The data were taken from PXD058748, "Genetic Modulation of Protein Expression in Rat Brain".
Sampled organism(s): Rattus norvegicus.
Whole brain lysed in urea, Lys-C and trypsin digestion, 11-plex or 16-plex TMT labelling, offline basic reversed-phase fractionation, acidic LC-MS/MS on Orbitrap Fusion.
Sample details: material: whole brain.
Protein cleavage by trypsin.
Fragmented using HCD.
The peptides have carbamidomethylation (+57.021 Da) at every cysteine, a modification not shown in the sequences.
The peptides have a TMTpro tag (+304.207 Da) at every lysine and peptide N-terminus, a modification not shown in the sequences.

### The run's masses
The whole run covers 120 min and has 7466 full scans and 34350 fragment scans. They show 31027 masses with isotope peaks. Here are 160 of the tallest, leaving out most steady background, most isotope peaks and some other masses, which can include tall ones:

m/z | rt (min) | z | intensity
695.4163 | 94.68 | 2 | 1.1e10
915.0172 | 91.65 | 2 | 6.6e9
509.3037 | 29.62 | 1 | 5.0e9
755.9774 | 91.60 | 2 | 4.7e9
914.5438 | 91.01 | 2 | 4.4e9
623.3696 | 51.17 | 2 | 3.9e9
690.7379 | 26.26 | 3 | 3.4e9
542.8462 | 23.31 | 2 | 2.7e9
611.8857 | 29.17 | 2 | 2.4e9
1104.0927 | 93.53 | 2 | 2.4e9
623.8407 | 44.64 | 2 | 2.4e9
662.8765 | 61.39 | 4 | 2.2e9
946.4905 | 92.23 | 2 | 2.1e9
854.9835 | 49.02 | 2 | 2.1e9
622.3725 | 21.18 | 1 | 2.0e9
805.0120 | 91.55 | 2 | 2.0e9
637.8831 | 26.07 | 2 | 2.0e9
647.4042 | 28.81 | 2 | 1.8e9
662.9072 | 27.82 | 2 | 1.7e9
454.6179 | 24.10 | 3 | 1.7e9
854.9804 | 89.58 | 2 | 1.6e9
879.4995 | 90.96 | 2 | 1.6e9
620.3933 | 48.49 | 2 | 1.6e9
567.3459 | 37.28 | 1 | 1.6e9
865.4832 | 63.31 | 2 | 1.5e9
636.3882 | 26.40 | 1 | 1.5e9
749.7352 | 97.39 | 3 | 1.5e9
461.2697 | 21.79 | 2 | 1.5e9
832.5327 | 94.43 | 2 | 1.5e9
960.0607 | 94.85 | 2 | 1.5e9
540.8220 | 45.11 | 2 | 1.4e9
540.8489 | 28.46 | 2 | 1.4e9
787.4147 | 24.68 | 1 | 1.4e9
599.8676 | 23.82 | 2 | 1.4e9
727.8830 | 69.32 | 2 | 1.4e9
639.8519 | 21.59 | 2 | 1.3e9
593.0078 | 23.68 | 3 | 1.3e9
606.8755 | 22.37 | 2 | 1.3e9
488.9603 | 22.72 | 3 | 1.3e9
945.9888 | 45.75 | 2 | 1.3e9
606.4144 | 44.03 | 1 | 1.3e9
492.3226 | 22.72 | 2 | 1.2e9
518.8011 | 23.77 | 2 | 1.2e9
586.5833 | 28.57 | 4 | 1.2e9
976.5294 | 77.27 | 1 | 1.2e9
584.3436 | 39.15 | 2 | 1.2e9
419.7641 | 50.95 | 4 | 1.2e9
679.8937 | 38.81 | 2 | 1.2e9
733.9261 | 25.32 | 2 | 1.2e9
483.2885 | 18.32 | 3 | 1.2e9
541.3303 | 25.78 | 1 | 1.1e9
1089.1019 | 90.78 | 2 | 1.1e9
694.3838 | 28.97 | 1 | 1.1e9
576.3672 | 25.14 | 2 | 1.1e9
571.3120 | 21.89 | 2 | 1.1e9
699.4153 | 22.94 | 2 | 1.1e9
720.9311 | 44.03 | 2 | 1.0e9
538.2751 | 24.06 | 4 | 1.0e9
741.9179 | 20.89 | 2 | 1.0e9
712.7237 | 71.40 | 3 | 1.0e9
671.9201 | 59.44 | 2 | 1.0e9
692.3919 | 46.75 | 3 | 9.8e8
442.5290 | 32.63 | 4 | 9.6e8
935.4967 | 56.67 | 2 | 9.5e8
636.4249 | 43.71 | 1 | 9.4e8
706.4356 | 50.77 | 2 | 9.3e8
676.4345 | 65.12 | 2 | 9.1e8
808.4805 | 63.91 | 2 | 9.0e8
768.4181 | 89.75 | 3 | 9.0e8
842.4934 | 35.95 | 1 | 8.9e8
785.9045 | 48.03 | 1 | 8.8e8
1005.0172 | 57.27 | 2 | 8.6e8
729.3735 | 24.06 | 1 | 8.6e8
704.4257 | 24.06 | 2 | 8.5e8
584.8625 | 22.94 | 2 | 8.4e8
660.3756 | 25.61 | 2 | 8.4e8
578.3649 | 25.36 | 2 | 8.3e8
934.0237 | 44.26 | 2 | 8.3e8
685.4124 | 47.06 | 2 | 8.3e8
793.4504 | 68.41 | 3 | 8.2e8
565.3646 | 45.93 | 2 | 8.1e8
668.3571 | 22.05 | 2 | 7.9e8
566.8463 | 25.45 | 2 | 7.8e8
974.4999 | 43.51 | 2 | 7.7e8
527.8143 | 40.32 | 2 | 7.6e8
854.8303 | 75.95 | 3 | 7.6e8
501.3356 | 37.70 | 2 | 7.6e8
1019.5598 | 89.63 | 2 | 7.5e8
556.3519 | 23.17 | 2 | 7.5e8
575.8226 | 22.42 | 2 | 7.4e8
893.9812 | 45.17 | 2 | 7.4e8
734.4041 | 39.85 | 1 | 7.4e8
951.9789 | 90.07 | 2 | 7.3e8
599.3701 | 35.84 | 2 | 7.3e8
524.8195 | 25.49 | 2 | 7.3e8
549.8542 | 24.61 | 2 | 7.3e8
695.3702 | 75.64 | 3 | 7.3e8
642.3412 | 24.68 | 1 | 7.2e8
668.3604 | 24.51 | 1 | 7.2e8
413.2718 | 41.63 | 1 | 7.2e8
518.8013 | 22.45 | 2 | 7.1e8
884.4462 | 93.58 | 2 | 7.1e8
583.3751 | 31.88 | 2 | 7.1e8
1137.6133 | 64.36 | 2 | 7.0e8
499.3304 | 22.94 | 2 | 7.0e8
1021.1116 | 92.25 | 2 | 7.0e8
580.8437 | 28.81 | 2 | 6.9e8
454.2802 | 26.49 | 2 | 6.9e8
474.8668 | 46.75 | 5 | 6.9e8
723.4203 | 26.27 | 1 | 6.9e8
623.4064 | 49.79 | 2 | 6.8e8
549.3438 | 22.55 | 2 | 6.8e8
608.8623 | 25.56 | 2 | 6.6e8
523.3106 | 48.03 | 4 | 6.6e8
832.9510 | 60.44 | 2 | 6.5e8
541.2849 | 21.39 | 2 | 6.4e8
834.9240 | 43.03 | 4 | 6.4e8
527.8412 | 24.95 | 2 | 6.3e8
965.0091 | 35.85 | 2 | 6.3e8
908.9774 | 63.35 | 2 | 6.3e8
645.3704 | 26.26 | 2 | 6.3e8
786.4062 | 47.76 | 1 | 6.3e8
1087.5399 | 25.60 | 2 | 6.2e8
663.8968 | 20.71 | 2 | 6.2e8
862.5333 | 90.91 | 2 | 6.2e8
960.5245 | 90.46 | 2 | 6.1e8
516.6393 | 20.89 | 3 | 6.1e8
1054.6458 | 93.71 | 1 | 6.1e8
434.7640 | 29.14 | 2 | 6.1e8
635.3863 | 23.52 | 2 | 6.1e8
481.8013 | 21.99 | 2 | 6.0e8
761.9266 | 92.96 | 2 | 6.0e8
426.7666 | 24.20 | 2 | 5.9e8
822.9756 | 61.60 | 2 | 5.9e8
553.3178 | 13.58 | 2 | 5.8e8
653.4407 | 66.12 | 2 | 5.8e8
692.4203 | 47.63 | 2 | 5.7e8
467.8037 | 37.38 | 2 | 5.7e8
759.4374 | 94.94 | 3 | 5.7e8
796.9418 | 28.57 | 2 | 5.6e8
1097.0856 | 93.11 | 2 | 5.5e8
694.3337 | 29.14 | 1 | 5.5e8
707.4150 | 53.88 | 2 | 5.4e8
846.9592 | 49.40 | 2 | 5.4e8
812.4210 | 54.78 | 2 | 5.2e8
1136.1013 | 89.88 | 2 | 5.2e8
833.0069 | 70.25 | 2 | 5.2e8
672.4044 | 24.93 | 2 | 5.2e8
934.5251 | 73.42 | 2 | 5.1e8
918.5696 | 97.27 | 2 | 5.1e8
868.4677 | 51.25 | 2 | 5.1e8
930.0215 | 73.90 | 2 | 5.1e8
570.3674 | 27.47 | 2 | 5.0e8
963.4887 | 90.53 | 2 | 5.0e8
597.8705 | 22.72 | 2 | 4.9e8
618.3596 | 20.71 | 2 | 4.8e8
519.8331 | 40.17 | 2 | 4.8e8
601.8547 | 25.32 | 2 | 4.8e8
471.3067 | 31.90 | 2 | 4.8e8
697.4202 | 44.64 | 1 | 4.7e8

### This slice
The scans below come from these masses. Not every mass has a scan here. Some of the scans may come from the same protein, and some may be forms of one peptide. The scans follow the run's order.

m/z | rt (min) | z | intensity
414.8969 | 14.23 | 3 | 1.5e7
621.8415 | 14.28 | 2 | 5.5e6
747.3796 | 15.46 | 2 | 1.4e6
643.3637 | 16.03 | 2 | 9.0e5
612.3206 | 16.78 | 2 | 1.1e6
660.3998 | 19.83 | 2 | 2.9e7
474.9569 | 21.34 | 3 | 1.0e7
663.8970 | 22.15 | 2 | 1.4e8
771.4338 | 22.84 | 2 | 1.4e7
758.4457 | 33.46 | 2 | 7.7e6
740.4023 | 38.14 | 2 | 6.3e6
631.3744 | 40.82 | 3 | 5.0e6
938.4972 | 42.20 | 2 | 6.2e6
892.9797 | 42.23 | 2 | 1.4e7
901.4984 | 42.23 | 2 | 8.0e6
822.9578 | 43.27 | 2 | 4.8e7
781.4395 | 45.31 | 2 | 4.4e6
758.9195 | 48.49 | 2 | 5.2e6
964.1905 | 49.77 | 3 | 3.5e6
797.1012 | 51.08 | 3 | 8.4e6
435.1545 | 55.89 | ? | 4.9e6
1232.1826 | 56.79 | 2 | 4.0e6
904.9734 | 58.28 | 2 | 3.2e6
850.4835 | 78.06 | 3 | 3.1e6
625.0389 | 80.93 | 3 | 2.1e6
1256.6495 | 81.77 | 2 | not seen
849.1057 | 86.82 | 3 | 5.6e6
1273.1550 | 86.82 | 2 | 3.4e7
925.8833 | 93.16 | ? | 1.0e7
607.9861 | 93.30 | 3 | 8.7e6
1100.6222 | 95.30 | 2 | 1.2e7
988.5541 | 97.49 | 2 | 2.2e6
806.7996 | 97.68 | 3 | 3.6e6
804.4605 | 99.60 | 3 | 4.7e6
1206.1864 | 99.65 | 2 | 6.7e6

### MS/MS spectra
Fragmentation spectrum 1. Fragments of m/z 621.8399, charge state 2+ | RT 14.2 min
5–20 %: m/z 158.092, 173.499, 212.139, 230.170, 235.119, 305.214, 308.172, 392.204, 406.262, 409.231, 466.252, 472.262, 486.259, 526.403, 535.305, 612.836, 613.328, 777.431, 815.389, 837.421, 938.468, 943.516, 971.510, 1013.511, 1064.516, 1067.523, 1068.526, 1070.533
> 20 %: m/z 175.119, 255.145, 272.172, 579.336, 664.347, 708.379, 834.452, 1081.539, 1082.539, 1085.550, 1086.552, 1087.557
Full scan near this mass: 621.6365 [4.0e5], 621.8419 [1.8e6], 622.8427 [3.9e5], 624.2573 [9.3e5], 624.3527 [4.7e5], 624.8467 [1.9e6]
Annotated peaks: 175.12 = y1, 272.17 = y2, 409.23 = y3, 466.25 = y4, 579.34 = y5, 708.38 = y6, 837.42 = y7, 406.26 = b1, 535.31 = b2, 664.35 = b3, 777.43 = b4, 834.45 = b5, 971.51 = b6, 486.26 = b6++, 158.09 = y1-NH3, 255.15 = y2-NH3, 392.20 = y3-NH3, 943.52 = a6, 612.84 = parent-H2O++, 613.33 = parent-NH3++, 235.12 = internal HP, 308.17 = internal LGH, 305.21 = whole tag
Interpretation: TEELGHPR [99%]
From: inorganic diphosphatase (Ppa2, D4A830)

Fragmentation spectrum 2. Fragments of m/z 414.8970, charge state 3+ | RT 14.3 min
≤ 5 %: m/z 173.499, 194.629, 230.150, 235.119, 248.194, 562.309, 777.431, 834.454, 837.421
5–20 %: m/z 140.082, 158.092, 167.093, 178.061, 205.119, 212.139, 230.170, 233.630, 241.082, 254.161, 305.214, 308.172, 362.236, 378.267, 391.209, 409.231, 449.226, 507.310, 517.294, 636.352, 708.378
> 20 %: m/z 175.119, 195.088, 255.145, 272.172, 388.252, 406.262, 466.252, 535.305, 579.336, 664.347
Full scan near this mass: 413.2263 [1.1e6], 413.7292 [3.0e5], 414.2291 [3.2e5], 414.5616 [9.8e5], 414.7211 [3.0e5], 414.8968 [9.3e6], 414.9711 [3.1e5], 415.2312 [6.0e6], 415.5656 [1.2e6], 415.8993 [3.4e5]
Same neutral mass as scan 1, in a different charge state and at about the same time. The peaks in common include that scan's b5, y1, y2, y3, y4, y5, y6 and y7.
Annotated peaks: 175.12 = y1, 272.17 = y2, 409.23 = y3, 205.12 = y3++, 466.25 = y4, 233.63 = y4++, 579.34 = y5, 708.38 = y6, 837.42 = y7, 406.26 = b1, 535.31 = b2, 664.35 = b3, 777.43 = b4, 834.45 = b5, 158.09 = y1-NH3, 254.16 = y2-H2O, 255.15 = y2-NH3, 449.23 = y4-NH3, 562.31 = y5-NH3, 517.29 = b2-H2O, 378.27 = a1, 507.31 = a2, 636.35 = a3, 167.09 = internal GH-CO, 195.09 = internal GH, 235.12 = internal HP, 308.17 = internal LGH, 305.21 = whole tag
Interpretation: TEELGHPR [99%]
From: inorganic diphosphatase (Ppa2, D4A830)

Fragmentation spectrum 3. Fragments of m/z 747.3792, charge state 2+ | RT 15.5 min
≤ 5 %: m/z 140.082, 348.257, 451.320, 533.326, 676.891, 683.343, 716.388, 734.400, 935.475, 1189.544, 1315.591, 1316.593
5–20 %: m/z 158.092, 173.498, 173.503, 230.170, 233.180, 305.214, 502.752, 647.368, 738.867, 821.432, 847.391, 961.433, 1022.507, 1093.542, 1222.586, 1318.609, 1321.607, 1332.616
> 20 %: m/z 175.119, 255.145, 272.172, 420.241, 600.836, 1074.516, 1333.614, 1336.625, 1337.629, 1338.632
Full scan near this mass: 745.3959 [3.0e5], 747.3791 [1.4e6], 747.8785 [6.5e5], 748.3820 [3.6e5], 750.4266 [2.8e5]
Annotated peaks: 175.12 = y1, 272.17 = y2, 847.39 = y8, 961.43 = y9, 1074.52 = y10, 420.24 = b1, 533.33 = b2, 647.37 = b3, 734.40 = b4, 821.43 = b5, 935.48 = b6, 1022.51 = b7, 1093.54 = b8, 1222.59 = b9, 158.09 = y1-NH3, 255.15 = y2-NH3, 716.39 = b4-H2O, 738.87 = parent-NH3++, 305.21 = whole tag
Interpretation: DLNSSNSAEPR [99%]
From: E3 ubiquitin-protein ligase PDZRN3 (Pdzrn3, P68907)

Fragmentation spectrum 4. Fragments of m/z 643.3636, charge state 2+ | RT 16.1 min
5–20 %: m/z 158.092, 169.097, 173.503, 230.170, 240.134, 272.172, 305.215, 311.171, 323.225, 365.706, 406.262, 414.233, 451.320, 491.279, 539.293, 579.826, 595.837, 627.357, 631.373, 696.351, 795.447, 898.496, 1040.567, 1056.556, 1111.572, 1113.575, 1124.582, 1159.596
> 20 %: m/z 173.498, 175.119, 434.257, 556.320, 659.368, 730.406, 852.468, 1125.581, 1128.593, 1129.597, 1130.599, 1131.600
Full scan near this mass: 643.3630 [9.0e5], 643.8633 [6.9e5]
Annotated peaks: 175.12 = y1, 556.32 = y6, 627.36 = y7, 795.45 = y9, 852.47 = y10, 434.26 = b1, 491.28 = b2, 659.37 = b4, 730.41 = b5, 898.50 = b7, 1040.57 = b9, 158.09 = y1-NH3, 539.29 = y6-NH3, 406.26 = a1, 631.37 = a4, 240.13 = internal PAA, 311.17 = internal AAPA, 305.22 = whole tag
Interpretation: EGPAAPAAAAR [99%]
From: EP300 interacting inhibitor of differentiation 2 (Eid2, A0ABK0LMG4)

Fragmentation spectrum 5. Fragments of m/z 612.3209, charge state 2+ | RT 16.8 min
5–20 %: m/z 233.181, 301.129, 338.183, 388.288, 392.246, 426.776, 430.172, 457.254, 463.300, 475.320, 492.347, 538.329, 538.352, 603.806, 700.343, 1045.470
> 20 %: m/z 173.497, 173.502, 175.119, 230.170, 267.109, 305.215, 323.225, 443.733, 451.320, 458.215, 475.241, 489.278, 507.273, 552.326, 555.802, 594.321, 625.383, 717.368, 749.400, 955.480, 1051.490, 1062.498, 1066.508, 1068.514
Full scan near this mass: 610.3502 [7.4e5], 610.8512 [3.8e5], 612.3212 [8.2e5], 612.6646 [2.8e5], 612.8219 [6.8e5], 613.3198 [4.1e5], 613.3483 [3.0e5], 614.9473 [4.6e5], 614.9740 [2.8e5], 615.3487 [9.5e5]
Annotated peaks: 175.12 = y1, 338.18 = y2, 475.24 = y3, 717.37 = y5, 392.25 = b1, 507.27 = b2, 749.40 = b4, 443.73 = b5++, 458.22 = y3-NH3, 700.34 = y5-NH3, 603.81 = parent-NH3++, 430.17 = internal EHY, 305.22 = whole tag
Interpretation: SDIEHYR [98%]
From: RIKEN cDNA D430041D05 gene like (G2, A0A8I6GJS5)

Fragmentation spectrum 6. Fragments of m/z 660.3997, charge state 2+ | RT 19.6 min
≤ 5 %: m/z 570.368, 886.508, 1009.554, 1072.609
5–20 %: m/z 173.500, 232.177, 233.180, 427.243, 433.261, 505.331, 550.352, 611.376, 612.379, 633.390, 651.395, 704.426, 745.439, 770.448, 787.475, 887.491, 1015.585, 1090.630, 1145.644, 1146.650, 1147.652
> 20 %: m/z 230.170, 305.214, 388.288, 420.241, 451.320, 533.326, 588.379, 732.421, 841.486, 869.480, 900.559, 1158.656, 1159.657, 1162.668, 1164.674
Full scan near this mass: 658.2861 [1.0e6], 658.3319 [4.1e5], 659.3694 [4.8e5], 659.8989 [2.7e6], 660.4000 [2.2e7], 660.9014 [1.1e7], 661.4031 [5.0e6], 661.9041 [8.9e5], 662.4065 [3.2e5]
Annotated peaks: 451.32 = y1, 588.38 = y2, 787.48 = y5, 900.56 = y6, 420.24 = b1, 533.33 = b2, 732.42 = b5, 869.48 = b6, 570.37 = y2-H2O, 770.45 = y5-NH3, 505.33 = a2, 704.43 = a5, 841.49 = a6, 651.40 = parent-H2O++, 305.21 = whole tag
Interpretation: DIAAGHK [75%]; else none of these [25%]
From: Neurogenic locus notch homolog protein 3 (Notch3, Q9R172), if the peptide is right

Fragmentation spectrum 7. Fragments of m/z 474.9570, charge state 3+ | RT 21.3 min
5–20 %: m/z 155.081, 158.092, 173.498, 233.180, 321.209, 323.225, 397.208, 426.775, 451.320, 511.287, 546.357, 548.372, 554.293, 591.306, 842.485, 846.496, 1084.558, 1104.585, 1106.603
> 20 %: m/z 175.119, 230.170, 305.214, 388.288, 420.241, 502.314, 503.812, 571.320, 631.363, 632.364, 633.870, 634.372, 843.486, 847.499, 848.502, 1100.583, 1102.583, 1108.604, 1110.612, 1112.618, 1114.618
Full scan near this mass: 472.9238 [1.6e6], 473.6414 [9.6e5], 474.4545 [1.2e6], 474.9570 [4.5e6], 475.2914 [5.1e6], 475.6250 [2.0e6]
Annotated peaks: 175.12 = y1, 571.32 = y5, 502.31 = y6++, 420.24 = b1, 426.78 = b2++, 503.81 = b4++, 158.09 = y1-NH3, 554.29 = y5-NH3, 397.21 = internal PGLE, 305.21 = whole tag
Interpretation: DKPGLER [75%]; else none of these [25%]
From: Cytohesin-2 (Cyth2, P63035), if the peptide is right

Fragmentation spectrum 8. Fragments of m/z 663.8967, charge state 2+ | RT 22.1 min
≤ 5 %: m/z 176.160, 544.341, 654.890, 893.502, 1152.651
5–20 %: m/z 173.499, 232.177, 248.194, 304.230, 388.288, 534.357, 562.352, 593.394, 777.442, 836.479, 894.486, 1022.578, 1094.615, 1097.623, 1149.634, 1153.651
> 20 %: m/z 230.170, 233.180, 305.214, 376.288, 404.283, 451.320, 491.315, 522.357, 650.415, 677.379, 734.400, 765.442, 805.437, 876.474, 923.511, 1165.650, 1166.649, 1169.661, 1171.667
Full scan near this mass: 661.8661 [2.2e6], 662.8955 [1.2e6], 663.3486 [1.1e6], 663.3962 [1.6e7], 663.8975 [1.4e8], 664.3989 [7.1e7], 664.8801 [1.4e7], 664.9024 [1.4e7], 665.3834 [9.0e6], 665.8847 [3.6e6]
Annotated peaks: 451.32 = y1, 522.36 = y2, 593.39 = y3, 650.42 = y4, 765.44 = y5, 836.48 = y6, 923.51 = y7, 404.28 = b1, 491.32 = b2, 562.35 = b3, 677.38 = b4, 734.40 = b5, 805.44 = b6, 876.47 = b7, 544.34 = b3-H2O, 376.29 = a1, 534.36 = a3, 777.44 = a6, 654.89 = parent-H2O++, 305.21 = whole tag
Interpretation: VSADGAAK [99%]
From: High mobility group nucleosomal binding domain 1, isoform CRA_c (Hmgn1, A6KPS4)

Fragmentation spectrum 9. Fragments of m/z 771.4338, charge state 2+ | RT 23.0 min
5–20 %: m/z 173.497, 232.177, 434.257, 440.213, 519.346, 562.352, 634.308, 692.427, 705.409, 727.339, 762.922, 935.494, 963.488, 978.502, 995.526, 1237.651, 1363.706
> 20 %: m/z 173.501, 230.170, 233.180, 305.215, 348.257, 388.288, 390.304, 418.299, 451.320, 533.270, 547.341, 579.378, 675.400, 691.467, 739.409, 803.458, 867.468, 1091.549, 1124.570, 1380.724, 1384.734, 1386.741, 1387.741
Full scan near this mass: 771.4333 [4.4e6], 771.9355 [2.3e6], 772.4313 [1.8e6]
Annotated peaks: 451.32 = y1, 579.38 = y2, 739.41 = y3, 867.47 = y4, 995.53 = y5, 1124.57 = y6, 418.30 = b1, 547.34 = b2, 675.40 = b3, 803.46 = b4, 963.49 = b5, 1091.55 = b6, 562.35 = y2-NH3, 978.50 = y5-NH3, 390.30 = a1, 519.35 = a2, 935.49 = a5, 762.92 = parent-NH3++, 305.22 = whole tag
Interpretation: LEQQCQK [99%]
From: Exocyst complex component 5 (Exoc5, P97878)

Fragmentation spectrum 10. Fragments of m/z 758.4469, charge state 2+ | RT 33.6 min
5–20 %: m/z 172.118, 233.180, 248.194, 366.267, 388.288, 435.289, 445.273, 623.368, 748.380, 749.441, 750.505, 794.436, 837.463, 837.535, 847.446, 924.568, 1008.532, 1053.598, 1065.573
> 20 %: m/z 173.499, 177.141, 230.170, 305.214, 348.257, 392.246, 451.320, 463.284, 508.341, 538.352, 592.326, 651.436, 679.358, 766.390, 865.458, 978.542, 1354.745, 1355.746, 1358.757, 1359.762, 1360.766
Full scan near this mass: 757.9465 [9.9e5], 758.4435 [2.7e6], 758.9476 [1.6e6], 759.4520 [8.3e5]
Annotated peaks: 451.32 = y1, 538.35 = y2, 651.44 = y3, 750.51 = y4, 837.54 = y5, 924.57 = y6, 392.25 = b1, 463.28 = b2, 592.33 = b3, 679.36 = b4, 766.39 = b5, 865.46 = b6, 978.54 = b7, 1065.57 = b8, 445.27 = b2-H2O, 748.38 = b5-H2O, 847.45 = b6-H2O, 435.29 = a2, 837.46 = a6, 749.44 = parent-H2O++, 305.21 = whole tag
Interpretation: SAESSVISK [99%]
From: Transcriptional regulator ATRX (Atrx, A0A8I6GFB1)

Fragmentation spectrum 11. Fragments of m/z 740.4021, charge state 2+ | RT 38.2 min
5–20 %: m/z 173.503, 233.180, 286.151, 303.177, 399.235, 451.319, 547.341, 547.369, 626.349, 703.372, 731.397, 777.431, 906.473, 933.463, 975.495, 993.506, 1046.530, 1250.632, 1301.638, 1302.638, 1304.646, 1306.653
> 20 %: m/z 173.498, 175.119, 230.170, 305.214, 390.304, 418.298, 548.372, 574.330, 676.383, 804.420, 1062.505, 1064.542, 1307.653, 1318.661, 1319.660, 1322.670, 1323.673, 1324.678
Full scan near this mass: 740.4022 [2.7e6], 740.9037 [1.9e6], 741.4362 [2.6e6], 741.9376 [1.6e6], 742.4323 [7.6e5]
Annotated peaks: 175.12 = y1, 303.18 = y2, 574.33 = y5, 703.37 = y6, 804.42 = y7, 933.46 = y8, 1062.51 = y9, 418.30 = b1, 547.34 = b2, 676.38 = b3, 777.43 = b4, 906.47 = b5, 993.51 = b6, 1064.54 = b7, 286.15 = y2-NH3, 399.24 = y3-NH3, 975.50 = b6-H2O, 1046.53 = b7-H2O, 390.30 = a1, 731.40 = parent-H2O++, 305.21 = whole tag
Interpretation: IEETESALQR [99%]
From: Janus kinase and microtubule interacting protein 3 (Jakmip3, D3ZXX4)

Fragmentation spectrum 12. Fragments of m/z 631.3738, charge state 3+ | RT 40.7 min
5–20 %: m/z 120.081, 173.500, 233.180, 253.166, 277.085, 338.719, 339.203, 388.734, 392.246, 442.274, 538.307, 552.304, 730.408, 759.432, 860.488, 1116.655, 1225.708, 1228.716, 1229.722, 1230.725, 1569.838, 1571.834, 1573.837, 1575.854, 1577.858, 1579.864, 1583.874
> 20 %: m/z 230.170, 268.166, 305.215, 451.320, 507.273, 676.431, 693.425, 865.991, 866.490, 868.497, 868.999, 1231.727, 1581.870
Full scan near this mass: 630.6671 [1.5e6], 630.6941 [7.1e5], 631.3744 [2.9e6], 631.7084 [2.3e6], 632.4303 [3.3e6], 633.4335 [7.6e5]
Annotated peaks: 451.32 = y1, 676.43 = y3, 338.72 = y3++, 1116.66 = y7, 693.43 = y9++, 392.25 = b1, 507.27 = b2, 388.73 = b4++, 552.30 = b7++, 759.43 = b4-NH3, 339.20 = internal LPQ, 305.22 = whole tag
Interpretation: SDIRPTELPQK [99%]
From: APC regulator of WNT signaling pathway 2 (Apc2, A0ABK0LAD0)

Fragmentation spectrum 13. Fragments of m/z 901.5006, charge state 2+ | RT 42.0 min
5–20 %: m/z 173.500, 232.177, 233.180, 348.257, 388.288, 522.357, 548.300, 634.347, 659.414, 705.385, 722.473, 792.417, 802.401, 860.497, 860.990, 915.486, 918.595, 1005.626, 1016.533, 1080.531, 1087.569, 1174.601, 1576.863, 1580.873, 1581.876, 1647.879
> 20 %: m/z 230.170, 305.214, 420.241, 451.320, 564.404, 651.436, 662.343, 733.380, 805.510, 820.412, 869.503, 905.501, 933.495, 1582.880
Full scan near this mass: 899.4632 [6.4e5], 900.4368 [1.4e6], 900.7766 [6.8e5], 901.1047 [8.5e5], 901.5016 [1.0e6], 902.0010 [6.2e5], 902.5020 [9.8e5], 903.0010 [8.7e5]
Annotated peaks: 451.32 = y1, 564.40 = y2, 651.44 = y3, 722.47 = y4, 869.50 = y5, 420.24 = b1, 548.30 = b2, 662.34 = b3, 733.38 = b4, 820.41 = b5, 933.50 = b6, 1080.53 = b7, 805.51 = y5-CH4SO, 918.60 = y6-CH4SO, 1005.63 = y7-CH4SO, 802.40 = b5-H2O, 915.49 = b6-H2O, 1016.53 = b7-CH4SO, 1087.57 = b8-CH4SO, 1174.60 = b9-CH4SO, 634.35 = a3, 705.39 = a4, 792.42 = a5, 905.50 = a6, 305.21 = whole tag
Interpretation: DQNASIM[+15.9949]ASLK [99%]
From: Microtubule-associated protein 6 (Map6, Q63560)

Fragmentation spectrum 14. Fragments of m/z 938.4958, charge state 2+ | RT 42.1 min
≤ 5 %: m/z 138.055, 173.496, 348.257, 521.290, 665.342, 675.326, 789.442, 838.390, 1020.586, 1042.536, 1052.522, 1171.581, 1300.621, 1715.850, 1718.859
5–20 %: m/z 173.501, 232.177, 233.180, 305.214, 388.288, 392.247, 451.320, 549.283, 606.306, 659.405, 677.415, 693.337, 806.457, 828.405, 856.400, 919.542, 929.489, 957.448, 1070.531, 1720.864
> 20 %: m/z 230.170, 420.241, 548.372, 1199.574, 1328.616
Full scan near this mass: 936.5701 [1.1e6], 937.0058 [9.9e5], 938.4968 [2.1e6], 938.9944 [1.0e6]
Annotated peaks: 451.32 = y1, 548.37 = y2, 677.42 = y3, 806.46 = y4, 919.54 = y5, 1020.59 = y6, 420.24 = b1, 549.28 = b2, 606.31 = b3, 693.34 = b4, 856.40 = b5, 957.45 = b6, 1070.53 = b7, 1199.57 = b8, 1328.62 = b9, 659.41 = y3-H2O, 675.33 = b4-H2O, 838.39 = b5-H2O, 1052.52 = b7-H2O, 392.25 = a1, 521.29 = a2, 665.34 = a4, 828.41 = a5, 1042.54 = a7, 1171.58 = a8, 1300.62 = a9, 929.49 = parent-H2O++, 305.21 = whole tag
Interpretation: DEGSYTLEEPK [99%]
From: Syndecan-3 (Sdc3, P33671)

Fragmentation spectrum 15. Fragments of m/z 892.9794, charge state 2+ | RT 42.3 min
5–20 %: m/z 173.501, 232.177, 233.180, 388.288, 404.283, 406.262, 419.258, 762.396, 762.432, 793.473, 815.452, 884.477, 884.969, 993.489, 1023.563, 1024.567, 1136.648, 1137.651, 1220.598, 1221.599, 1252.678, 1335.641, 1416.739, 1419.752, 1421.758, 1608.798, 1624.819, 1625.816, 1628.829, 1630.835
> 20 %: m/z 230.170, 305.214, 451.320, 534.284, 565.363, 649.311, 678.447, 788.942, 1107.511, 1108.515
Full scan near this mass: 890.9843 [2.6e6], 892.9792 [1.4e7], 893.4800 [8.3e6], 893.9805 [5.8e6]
Annotated peaks: 451.32 = y1, 565.36 = y2, 678.45 = y3, 793.47 = y4, 1023.56 = y6, 1136.65 = y7, 419.26 = b1, 534.28 = b2, 649.31 = b3, 762.40 = b4, 1107.51 = b7, 1220.60 = b8, 305.21 = whole tag
Interpretation: NDDIETDINK [99%]
From: Cytosolic carboxypeptidase 1 (Agtpbp1, A6KAI4)

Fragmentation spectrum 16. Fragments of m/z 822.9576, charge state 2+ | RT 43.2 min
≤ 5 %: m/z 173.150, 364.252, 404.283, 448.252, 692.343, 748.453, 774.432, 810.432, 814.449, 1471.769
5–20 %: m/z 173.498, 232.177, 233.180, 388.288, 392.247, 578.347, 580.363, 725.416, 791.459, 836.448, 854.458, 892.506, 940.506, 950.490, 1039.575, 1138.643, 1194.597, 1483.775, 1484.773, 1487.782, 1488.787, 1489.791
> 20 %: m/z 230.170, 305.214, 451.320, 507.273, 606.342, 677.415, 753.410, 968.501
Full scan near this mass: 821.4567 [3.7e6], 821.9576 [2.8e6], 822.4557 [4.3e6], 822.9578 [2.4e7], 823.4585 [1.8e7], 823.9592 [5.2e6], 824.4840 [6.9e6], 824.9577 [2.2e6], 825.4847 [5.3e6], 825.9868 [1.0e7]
Annotated peaks: 451.32 = y1, 580.36 = y2, 677.42 = y3, 791.46 = y4, 892.51 = y5, 1039.58 = y6, 1138.64 = y7, 392.25 = b1, 507.27 = b2, 606.34 = b3, 753.41 = b4, 854.46 = b5, 968.50 = b6, 1194.60 = b8, 774.43 = y4-NH3, 836.45 = b5-H2O, 950.49 = b6-H2O, 364.25 = a1, 578.35 = a3, 725.42 = a4, 940.51 = a6, 814.45 = parent-NH3++, 305.21 = whole tag
Interpretation: SDVFTNPEK [99%]
From: Exocyst complex component 5 (Exoc5, P97878)

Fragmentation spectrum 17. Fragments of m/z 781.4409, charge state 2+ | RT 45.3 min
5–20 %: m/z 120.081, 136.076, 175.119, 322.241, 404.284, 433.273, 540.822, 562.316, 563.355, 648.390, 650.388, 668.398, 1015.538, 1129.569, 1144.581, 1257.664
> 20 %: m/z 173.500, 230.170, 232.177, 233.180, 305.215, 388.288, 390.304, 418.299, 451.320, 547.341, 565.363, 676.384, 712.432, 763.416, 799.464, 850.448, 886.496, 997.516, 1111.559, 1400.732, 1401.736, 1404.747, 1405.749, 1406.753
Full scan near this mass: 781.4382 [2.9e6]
Annotated peaks: 451.32 = y1, 565.36 = y2, 712.43 = y3, 799.46 = y4, 886.50 = y5, 1015.54 = y6, 1144.58 = y7, 418.30 = b1, 547.34 = b2, 676.38 = b3, 763.42 = b4, 850.45 = b5, 997.52 = b6, 1111.56 = b7, 390.30 = a1, 648.39 = a3, 120.08 = imm F, 305.22 = whole tag
Interpretation: LEESSFNK [99%]
From: Ras GTPase-activating protein 2 (Rasa2, Q63713)

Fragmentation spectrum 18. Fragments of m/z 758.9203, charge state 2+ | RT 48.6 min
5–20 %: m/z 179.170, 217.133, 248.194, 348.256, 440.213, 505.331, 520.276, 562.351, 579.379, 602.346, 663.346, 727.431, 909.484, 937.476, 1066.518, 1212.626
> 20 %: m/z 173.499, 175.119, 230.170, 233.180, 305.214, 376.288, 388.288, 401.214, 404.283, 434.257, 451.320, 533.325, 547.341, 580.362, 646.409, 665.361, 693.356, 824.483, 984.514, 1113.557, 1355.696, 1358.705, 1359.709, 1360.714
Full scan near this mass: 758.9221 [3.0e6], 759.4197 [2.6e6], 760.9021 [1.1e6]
Annotated peaks: 451.32 = y1, 580.36 = y2, 727.43 = y3, 824.48 = y4, 984.51 = y5, 1113.56 = y6, 404.28 = b1, 533.33 = b2, 693.36 = b3, 937.48 = b5, 1066.52 = b6, 562.35 = y2-H2O, 376.29 = a1, 505.33 = a2, 665.36 = a3, 909.48 = a5, 305.21 = whole tag
Interpretation: VECPFEK [99%]
From: RasGEF domain family, member 1A (Rasgef1a, A0ABK0LHK1)

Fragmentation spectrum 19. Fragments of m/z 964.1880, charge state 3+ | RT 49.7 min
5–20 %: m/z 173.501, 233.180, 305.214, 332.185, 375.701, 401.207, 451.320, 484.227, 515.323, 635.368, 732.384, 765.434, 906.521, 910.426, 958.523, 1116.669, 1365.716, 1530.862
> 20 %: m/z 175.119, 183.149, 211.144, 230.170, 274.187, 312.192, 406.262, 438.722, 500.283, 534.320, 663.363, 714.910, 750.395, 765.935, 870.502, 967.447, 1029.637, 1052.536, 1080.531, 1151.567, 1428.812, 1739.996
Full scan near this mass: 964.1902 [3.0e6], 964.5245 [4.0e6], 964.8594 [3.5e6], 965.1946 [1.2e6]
Annotated peaks: 175.12 = y1, 274.19 = y2, 500.28 = y4, 1029.64 = y6, 515.32 = y6++, 1116.67 = y7, 1428.81 = y10, 714.91 = y10++, 765.43 = y11++, 1740.00 = y13, 870.50 = y13++, 406.26 = b1, 534.32 = b2, 663.36 = b3, 750.40 = b4, 910.43 = b5, 967.45 = b6, 1080.53 = b7, 1151.57 = b8, 732.38 = b4-H2O, 635.37 = a3, 1052.54 = a7, 958.52 = parent-NH3+++, 183.15 = internal PL-CO, 211.14 = internal PL, 312.19 = internal PLT, 305.21 = whole tag, 765.94 = y11++ isotope
Interpretation: TQESCGIAPLTPSQSPKPEVR [99%]
From: Heat shock protein family A (Hsp70) member 12B (Hspa12b, A0A8I5Y935)

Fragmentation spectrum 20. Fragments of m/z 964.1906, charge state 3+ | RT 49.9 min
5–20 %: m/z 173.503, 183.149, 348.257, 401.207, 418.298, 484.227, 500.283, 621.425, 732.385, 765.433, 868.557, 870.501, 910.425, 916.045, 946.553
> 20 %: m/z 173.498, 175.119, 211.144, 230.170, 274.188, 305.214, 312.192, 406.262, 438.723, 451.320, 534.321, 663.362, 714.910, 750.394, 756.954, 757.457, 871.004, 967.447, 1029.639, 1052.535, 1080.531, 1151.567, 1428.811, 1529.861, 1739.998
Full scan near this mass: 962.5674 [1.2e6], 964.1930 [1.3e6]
The same precursor as scan 19 and at about the same time. Recurring here: that scan's y2, y4, y6, y10, y10++, y11++, y13 and y13++.
Annotated peaks: 175.12 = y1, 274.19 = y2, 500.28 = y4, 1029.64 = y6, 1428.81 = y10, 714.91 = y10++, 1529.86 = y11, 765.43 = y11++, 1740.00 = y13, 870.50 = y13++, 406.26 = b1, 534.32 = b2, 663.36 = b3, 750.39 = b4, 910.43 = b5, 967.45 = b6, 1080.53 = b7, 1151.57 = b8, 732.39 = b4-H2O, 1052.54 = a7, 183.15 = internal PL-CO, 211.14 = internal PL, 312.19 = internal PLT, 305.21 = whole tag, 871.00 = y13++ isotope
Interpretation: TQESCGIAPLTPSQSPKPEVR [99%]
From: Heat shock protein family A (Hsp70) member 12B (Hspa12b, A0A8I5Y935)

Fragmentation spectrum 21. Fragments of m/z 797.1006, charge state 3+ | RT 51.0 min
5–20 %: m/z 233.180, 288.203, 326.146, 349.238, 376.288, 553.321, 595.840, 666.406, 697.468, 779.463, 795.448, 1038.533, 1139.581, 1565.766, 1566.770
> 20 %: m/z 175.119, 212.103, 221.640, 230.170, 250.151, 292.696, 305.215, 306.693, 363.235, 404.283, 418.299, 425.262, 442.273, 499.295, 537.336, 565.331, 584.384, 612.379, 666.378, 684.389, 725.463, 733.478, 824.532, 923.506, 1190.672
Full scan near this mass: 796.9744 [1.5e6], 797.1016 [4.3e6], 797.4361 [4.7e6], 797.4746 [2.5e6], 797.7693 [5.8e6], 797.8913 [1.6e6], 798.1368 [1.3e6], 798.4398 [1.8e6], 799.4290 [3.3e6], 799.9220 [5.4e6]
Annotated peaks: 175.12 = y1, 288.20 = y2, 425.26 = y3, 553.32 = y4, 666.41 = y5, 795.45 = y6, 923.51 = y7, 1038.53 = y8, 1139.58 = y9, 1565.77 = y13, 442.27 = b1, 221.64 = b1++, 499.30 = b2, 250.15 = b2++, 612.38 = b3, 306.69 = b3++, 725.46 = b4, 363.24 = b4++, 824.53 = b5, 584.38 = a3, 697.47 = a4, 212.10 = internal PN, 326.15 = internal PNN, 305.22 = whole tag, 1566.77 = y13 isotope
Interpretation: HGLLVPNNTTDQELQHIR [99%]
From: Eukaryotic translation initiation factor 6 (Eif6, Q3KRD8)

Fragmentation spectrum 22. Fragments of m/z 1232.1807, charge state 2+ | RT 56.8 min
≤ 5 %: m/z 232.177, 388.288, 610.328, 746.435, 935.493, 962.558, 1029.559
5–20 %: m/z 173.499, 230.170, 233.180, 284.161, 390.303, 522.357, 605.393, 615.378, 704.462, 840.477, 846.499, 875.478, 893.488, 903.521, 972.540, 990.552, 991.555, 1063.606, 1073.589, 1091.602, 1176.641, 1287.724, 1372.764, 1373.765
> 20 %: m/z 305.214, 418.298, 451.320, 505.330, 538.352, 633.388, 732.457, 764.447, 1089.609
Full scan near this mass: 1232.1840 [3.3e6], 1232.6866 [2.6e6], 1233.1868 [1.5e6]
Annotated peaks: 451.32 = y1, 538.35 = y2, 764.45 = y4, 893.49 = y5, 1089.61 = y7, 1176.64 = y8, 1372.76 = y10, 418.30 = b1, 505.33 = b2, 633.39 = b3, 732.46 = b4, 846.50 = b5, 903.52 = b6, 990.55 = b7, 1091.60 = b8, 1287.72 = b10, 746.44 = y4-H2O, 875.48 = y5-H2O, 615.38 = b3-H2O, 972.54 = b7-H2O, 1073.59 = b8-H2O, 390.30 = a1, 605.39 = a3, 704.46 = a4, 962.56 = a7, 1063.61 = a8, 284.16 = internal PVS, 305.21 = whole tag, 991.56 = b7 isotope, 1373.77 = y10 isotope
Interpretation: LSQVNGSTPVSPVEPESK [99%]
From: Myb-binding protein 1A (Mybbp1a, O35821)

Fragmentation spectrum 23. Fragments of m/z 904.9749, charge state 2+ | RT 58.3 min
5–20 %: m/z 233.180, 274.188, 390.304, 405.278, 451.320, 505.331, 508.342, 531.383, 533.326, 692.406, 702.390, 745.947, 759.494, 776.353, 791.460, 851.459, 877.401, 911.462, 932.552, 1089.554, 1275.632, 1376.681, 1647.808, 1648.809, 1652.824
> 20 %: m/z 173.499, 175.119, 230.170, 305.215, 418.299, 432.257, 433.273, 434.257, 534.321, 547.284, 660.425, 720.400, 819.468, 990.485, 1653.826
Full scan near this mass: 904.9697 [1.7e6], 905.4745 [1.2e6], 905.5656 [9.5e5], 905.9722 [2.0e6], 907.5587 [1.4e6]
Annotated peaks: 175.12 = y1, 432.26 = y4, 547.28 = y5, 776.35 = y8, 877.40 = y9, 990.49 = y10, 1089.55 = y11, 1275.63 = y12, 1376.68 = y13, 433.27 = b1, 534.32 = b2, 720.40 = b3, 819.47 = b4, 932.55 = b5, 702.39 = b3-H2O, 405.28 = a1, 692.41 = a3, 305.22 = whole tag
Interpretation: QTWVITGGDDSGIR [99%]
From: tRNA (34-2'-O)-methyltransferase regulator WDR6 (Wdr6, Q5XFW6)

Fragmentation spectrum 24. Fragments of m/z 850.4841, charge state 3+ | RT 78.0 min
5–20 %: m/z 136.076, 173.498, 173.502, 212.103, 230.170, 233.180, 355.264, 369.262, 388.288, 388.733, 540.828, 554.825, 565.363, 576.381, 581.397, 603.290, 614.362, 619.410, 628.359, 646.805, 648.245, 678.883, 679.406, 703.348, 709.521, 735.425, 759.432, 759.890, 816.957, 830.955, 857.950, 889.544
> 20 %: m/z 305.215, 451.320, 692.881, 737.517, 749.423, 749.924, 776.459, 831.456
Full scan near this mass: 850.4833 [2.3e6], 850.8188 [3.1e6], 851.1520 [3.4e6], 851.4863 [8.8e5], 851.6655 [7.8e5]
Annotated peaks: 451.32 = y1, 565.36 = y2, 679.41 = y3, 776.46 = y4, 388.73 = y4++, 889.54 = y5, 737.52 = b1, 369.26 = b1++, 554.83 = b4++, 628.36 = b5++, 692.88 = b6++, 749.42 = b7++, 830.96 = b8++, 759.43 = y4-NH3, 709.52 = a1, 212.10 = internal PN, 648.25 = internal PNCFE, 136.08 = imm Y, 305.22 = whole tag, 749.92 = b7++ isotope, 831.46 = b8++ isotope
Interpretation: KPNCFELYIPNNK [99%]
From: Cytohesin-2 (Cyth2, P63035)

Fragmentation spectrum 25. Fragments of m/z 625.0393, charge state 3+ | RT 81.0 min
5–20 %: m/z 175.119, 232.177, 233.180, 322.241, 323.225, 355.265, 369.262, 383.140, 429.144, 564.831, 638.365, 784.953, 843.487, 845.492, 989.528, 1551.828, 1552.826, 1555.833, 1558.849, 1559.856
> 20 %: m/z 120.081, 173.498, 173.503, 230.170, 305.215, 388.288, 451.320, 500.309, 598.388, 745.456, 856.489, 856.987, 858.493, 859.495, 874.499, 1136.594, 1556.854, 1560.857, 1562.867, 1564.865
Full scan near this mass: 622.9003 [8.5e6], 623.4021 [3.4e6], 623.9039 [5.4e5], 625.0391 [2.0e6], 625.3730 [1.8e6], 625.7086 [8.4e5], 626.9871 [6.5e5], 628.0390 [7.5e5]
Annotated peaks: 451.32 = y1, 598.39 = y2, 745.46 = y3, 874.50 = y4, 989.53 = y5, 1136.59 = y6, 369.26 = b1++, 500.31 = b3++, 564.83 = b4++, 638.37 = b5++, 856.49 = y4-H2O, 120.08 = imm F, 305.22 = whole tag
Interpretation: KFDEFFK [99%]
From: Glypican 4 (Gpc4, Q642B0)

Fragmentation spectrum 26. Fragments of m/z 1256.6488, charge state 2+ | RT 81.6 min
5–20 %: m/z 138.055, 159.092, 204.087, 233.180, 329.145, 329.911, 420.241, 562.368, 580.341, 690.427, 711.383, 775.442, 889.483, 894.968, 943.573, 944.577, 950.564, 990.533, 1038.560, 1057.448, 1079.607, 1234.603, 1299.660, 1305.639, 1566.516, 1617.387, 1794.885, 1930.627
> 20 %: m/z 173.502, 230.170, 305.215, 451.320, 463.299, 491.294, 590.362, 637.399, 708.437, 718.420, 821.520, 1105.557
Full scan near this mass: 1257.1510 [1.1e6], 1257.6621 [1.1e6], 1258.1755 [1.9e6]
Annotated peaks: 451.32 = y1, 637.40 = y2, 708.44 = y3, 821.52 = y4, 950.56 = y5, 1079.61 = y6, 1794.89 = y13, 491.29 = b1, 590.36 = b2, 718.42 = b3, 775.44 = b4, 889.48 = b5, 990.53 = b6, 1105.56 = b7, 1234.60 = b8, 1305.64 = b9, 463.30 = a1, 562.37 = a2, 690.43 = a3, 329.15 = internal EAQ, 159.09 = imm W, 305.22 = whole tag
Interpretation: WVQGNTDEAQEELAWK [99%]
From: A-kinase anchor protein 10, mitochondrial (Akap10, A0A8I6ABZ8)

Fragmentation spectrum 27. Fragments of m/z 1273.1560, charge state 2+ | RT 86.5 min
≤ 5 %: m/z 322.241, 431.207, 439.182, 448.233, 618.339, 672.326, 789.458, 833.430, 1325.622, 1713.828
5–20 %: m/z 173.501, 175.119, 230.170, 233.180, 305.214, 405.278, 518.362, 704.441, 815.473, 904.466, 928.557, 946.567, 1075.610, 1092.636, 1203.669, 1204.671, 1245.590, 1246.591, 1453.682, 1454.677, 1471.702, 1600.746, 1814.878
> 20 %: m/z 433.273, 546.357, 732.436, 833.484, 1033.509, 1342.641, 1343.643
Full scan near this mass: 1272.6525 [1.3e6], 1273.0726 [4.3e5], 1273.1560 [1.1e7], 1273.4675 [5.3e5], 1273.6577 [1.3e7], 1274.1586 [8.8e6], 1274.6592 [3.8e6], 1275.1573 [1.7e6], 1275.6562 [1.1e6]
Annotated peaks: 175.12 = y1, 448.23 = y3, 618.34 = y5, 833.43 = y8, 904.47 = y9, 1033.51 = y10, 1245.59 = y12, 1342.64 = y13, 433.27 = b1, 546.36 = b2, 732.44 = b3, 833.48 = b4, 946.57 = b5, 1075.61 = b6, 1203.67 = b7, 431.21 = y3-NH3, 1325.62 = y13-NH3, 1453.68 = y14-NH3, 815.47 = b4-H2O, 928.56 = b5-H2O, 405.28 = a1, 518.36 = a2, 704.44 = a3, 439.18 = internal PPDE, 305.21 = whole tag, 1204.67 = b7 isotope, 1246.59 = y12 isotope, 1343.64 = y13 isotope, 1454.68 = y14-NH3 isotope
Interpretation: QIWTLEQPPDEAGSAAVCLR [99%]
From: Fascin (Fscn1, P85845)

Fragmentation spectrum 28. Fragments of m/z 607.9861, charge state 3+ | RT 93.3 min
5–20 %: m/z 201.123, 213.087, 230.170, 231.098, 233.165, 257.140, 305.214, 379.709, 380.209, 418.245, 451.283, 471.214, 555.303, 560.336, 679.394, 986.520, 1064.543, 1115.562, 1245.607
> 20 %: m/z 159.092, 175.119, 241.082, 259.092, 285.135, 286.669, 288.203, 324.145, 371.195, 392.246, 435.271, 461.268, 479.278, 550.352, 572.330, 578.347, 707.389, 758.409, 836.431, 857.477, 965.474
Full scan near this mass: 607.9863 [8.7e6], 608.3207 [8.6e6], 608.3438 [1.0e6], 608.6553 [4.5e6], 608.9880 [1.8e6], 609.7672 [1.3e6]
Annotated peaks: 175.12 = y1, 288.20 = y2, 435.27 = y3, 572.33 = y4, 286.67 = y4++, 758.41 = y5, 379.71 = y5++, 857.48 = y6, 986.52 = y7, 1115.56 = y8, 707.39 = b4, 836.43 = b5, 965.47 = b6, 1064.54 = b7, 418.25 = y3-NH3, 555.30 = y4-NH3, 371.20 = y5-NH3++, 679.39 = a4, 231.10 = internal EE-CO, 241.08 = internal EE-H2O, 257.14 = internal HF-CO, 259.09 = internal EE, 285.14 = internal HF, 324.15 = internal WH, 471.21 = internal WHF, 159.09 = imm W, 305.21 = whole tag
Interpretation: ESSVEEVWHFLR [95%]
From: inorganic diphosphatase (Ppa2, D4A830)

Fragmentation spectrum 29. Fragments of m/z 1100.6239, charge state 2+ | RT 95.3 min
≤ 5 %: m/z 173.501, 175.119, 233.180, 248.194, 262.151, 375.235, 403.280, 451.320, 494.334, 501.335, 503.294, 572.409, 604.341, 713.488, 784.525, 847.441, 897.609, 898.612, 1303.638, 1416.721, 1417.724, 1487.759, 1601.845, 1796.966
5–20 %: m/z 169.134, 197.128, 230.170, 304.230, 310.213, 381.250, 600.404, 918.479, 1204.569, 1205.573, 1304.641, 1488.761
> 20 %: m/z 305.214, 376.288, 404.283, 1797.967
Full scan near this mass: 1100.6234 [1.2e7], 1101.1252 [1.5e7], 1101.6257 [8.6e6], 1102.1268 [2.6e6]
Annotated peaks: 175.12 = y1, 262.15 = y2, 375.24 = y3, 503.29 = y4, 604.34 = y5, 847.44 = y7, 918.48 = y8, 1204.57 = y11, 1303.64 = y12, 1416.72 = y13, 1487.76 = y14, 1796.97 = y17, 404.28 = b1, 501.34 = b2, 600.40 = b3, 713.49 = b4, 784.53 = b5, 897.61 = b6, 376.29 = a1, 572.41 = a3, 169.13 = internal PV-CO, 197.13 = internal PV, 310.21 = internal PVI, 381.25 = internal PVIA, 494.33 = internal PVIAL, 305.21 = whole tag, 898.61 = b6 isotope, 1205.57 = y11 isotope, 1304.64 = y12 isotope
Interpretation: VPVIALVGNDAGWTQISR [99%]
From: 2-hydroxyacyl-CoA lyase 2 (Ilvbl, A6K931)

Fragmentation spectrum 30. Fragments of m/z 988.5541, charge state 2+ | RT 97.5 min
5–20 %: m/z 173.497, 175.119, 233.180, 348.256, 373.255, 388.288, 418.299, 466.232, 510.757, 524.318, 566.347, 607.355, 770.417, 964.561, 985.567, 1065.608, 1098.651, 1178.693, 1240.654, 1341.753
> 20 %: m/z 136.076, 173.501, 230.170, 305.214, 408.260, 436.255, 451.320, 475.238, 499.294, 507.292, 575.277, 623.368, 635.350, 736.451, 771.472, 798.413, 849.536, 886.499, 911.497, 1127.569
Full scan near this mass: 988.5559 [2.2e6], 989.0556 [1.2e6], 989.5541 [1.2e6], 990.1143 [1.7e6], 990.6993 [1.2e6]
Annotated peaks: 451.32 = y1, 566.35 = y2, 623.37 = y3, 736.45 = y4, 849.54 = y5, 964.56 = y6, 1065.61 = y7, 1178.69 = y8, 1341.75 = y9, 436.26 = b1, 507.29 = b2, 635.35 = b3, 798.41 = b4, 911.50 = b5, 1127.57 = b7, 1240.65 = b8, 408.26 = a1, 607.36 = a3, 770.42 = a4, 136.08 = imm Y, 305.21 = whole tag
Interpretation: MAQYLTDILGDK [99%]
From: Phosphoinositide phospholipase C (Plch2, A0A8I6GLE1)

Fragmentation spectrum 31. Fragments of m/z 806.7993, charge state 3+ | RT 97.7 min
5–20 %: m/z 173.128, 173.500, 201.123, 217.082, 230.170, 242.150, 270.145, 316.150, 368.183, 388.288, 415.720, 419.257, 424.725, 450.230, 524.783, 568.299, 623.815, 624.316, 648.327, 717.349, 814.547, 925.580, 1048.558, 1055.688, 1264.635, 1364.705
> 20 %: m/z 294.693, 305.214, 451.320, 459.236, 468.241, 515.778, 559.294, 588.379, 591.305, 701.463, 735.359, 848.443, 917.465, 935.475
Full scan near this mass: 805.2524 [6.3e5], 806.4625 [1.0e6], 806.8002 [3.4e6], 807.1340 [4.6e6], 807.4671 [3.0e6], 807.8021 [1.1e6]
Annotated peaks: 451.32 = y1, 588.38 = y2, 294.69 = y2++, 701.46 = y3, 814.55 = y4, 1055.69 = y6, 419.26 = b1, 591.31 = b3, 648.33 = b4, 735.36 = b5, 848.44 = b6, 935.48 = b7, 1048.56 = b8, 1264.64 = b10, 925.58 = y5-NH3, 717.35 = b5-H2O, 917.47 = b7-H2O, 173.13 = internal SL-CO, 201.12 = internal SL, 217.08 = internal SE, 242.15 = internal LQ, 316.15 = internal SEV, 305.21 = whole tag
Interpretation: NGDGSLSISEVLQLLHK [99%]
From: Phosphoinositide phospholipase C (Plch2, A0A8I6GLE1)

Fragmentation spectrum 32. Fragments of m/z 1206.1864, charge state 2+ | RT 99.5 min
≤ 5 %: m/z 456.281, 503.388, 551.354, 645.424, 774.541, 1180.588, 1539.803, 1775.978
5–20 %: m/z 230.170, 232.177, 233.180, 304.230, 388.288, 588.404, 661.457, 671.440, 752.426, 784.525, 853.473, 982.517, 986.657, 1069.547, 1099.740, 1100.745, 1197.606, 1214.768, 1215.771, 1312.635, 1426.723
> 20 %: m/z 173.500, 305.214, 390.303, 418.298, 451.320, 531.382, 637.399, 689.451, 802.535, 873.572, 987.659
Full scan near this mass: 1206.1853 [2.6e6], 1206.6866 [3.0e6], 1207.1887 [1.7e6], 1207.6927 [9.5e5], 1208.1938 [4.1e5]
Annotated peaks: 451.32 = y1, 637.40 = y2, 752.43 = y3, 853.47 = y4, 982.52 = y5, 1069.55 = y6, 1197.61 = y7, 1312.64 = y8, 418.30 = b1, 531.38 = b2, 588.40 = b3, 689.45 = b4, 802.54 = b5, 873.57 = b6, 986.66 = b7, 1099.74 = b8, 1214.77 = b9, 1180.59 = y7-NH3, 671.44 = b4-H2O, 784.53 = b5-H2O, 390.30 = a1, 503.39 = a2, 661.46 = a4, 774.54 = a5, 305.21 = whole tag, 987.66 = b7 isotope, 1100.75 = b8 isotope, 1215.77 = b9 isotope
Interpretation: ILGTLALIDQSETDWK [99%]
From: inorganic diphosphatase (Ppa2, D4A830)

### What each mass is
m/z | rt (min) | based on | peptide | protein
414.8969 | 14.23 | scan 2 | TEELGHPR | Ppa2
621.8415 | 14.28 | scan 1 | TEELGHPR | Ppa2
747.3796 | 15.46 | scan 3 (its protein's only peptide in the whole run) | DLNSSNSAEPR | Pdzrn3 (rests on one peptide)
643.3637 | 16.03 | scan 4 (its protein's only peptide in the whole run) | EGPAAPAAAAR | Eid2 (rests on one peptide)
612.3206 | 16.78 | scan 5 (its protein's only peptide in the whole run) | SDIEHYR | RIKEN cDNA D430041D05 gene like (A0A8I6GJS5) (rests on one peptide)
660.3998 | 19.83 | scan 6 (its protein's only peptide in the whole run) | DIAAGHK (uncertain) | Notch3, if the peptide is right (rests on one peptide)
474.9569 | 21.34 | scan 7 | DKPGLER (uncertain) | Cyth2, if the peptide is right
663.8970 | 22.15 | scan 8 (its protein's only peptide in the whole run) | VSADGAAK | Hmgn1 (rests on one peptide)
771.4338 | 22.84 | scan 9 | LEQQCQK | Exoc5
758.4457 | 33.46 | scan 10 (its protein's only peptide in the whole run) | SAESSVISK | Atrx (rests on one peptide)
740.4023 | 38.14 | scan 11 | IEETESALQR | Jakmip3
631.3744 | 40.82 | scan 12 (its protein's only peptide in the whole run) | SDIRPTELPQK | Apc2 (rests on one peptide)
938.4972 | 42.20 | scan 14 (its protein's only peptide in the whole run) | DEGSYTLEEPK | Sdc3 (rests on one peptide)
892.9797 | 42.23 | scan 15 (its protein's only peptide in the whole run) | NDDIETDINK | Agtpbp1 (rests on one peptide)
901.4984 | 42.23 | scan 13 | DQNASIM[+15.9949]ASLK | Map6
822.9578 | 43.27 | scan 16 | SDVFTNPEK | Exoc5
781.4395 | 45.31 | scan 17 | LEESSFNK | Rasa2
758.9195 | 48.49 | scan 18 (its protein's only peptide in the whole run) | VECPFEK | Rasgef1a (rests on one peptide)
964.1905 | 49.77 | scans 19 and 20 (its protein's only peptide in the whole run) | TQESCGIAPLTPSQSPKPEVR | Hspa12b (rests on one peptide)
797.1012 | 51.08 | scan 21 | HGLLVPNNTTDQELQHIR | Eif6
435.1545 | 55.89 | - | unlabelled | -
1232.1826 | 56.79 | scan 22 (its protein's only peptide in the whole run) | LSQVNGSTPVSPVEPESK | Mybbp1a (rests on one peptide)
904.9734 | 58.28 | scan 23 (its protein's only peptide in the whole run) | QTWVITGGDDSGIR | Wdr6 (rests on one peptide)
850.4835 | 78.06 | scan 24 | KPNCFELYIPNNK | Cyth2
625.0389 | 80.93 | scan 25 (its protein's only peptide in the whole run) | KFDEFFK | Gpc4 (rests on one peptide)
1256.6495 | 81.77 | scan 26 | WVQGNTDEAQEELAWK | Akap10
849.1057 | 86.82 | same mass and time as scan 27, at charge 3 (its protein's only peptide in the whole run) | QIWTLEQPPDEAGSAAVCLR | Fscn1 (rests on one peptide)
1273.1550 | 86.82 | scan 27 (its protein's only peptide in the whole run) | QIWTLEQPPDEAGSAAVCLR | Fscn1 (rests on one peptide)
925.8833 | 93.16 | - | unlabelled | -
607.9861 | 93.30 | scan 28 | ESSVEEVWHFLR | Ppa2
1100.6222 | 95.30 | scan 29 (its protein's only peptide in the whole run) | VPVIALVGNDAGWTQISR | Ilvbl (rests on one peptide)
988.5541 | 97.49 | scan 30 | MAQYLTDILGDK | Plch2
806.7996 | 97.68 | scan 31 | NGDGSLSISEVLQLLHK | Plch2
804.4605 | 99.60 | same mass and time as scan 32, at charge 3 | ILGTLALIDQSETDWK | Ppa2
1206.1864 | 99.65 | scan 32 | ILGTLALIDQSETDWK | Ppa2

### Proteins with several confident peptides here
- Scans 1, 2, 28 and 32: 3 peptides of inorganic diphosphatase (Ppa2, D4A830). These scans cover residues 32-39, 183-198 and 317-328 of its 329 residues.
- Scans 9 and 16: 2 peptides of Exocyst complex component 5 (Exoc5, P97878). These scans cover residues 67-73 and 147-155 of its 708 residues.
- Scans 30 and 31: 2 peptides of Phosphoinositide phospholipase C (Plch2, A0A8I6GLE1). These scans cover residues 327-343 and 574-585 of its 1570 residues.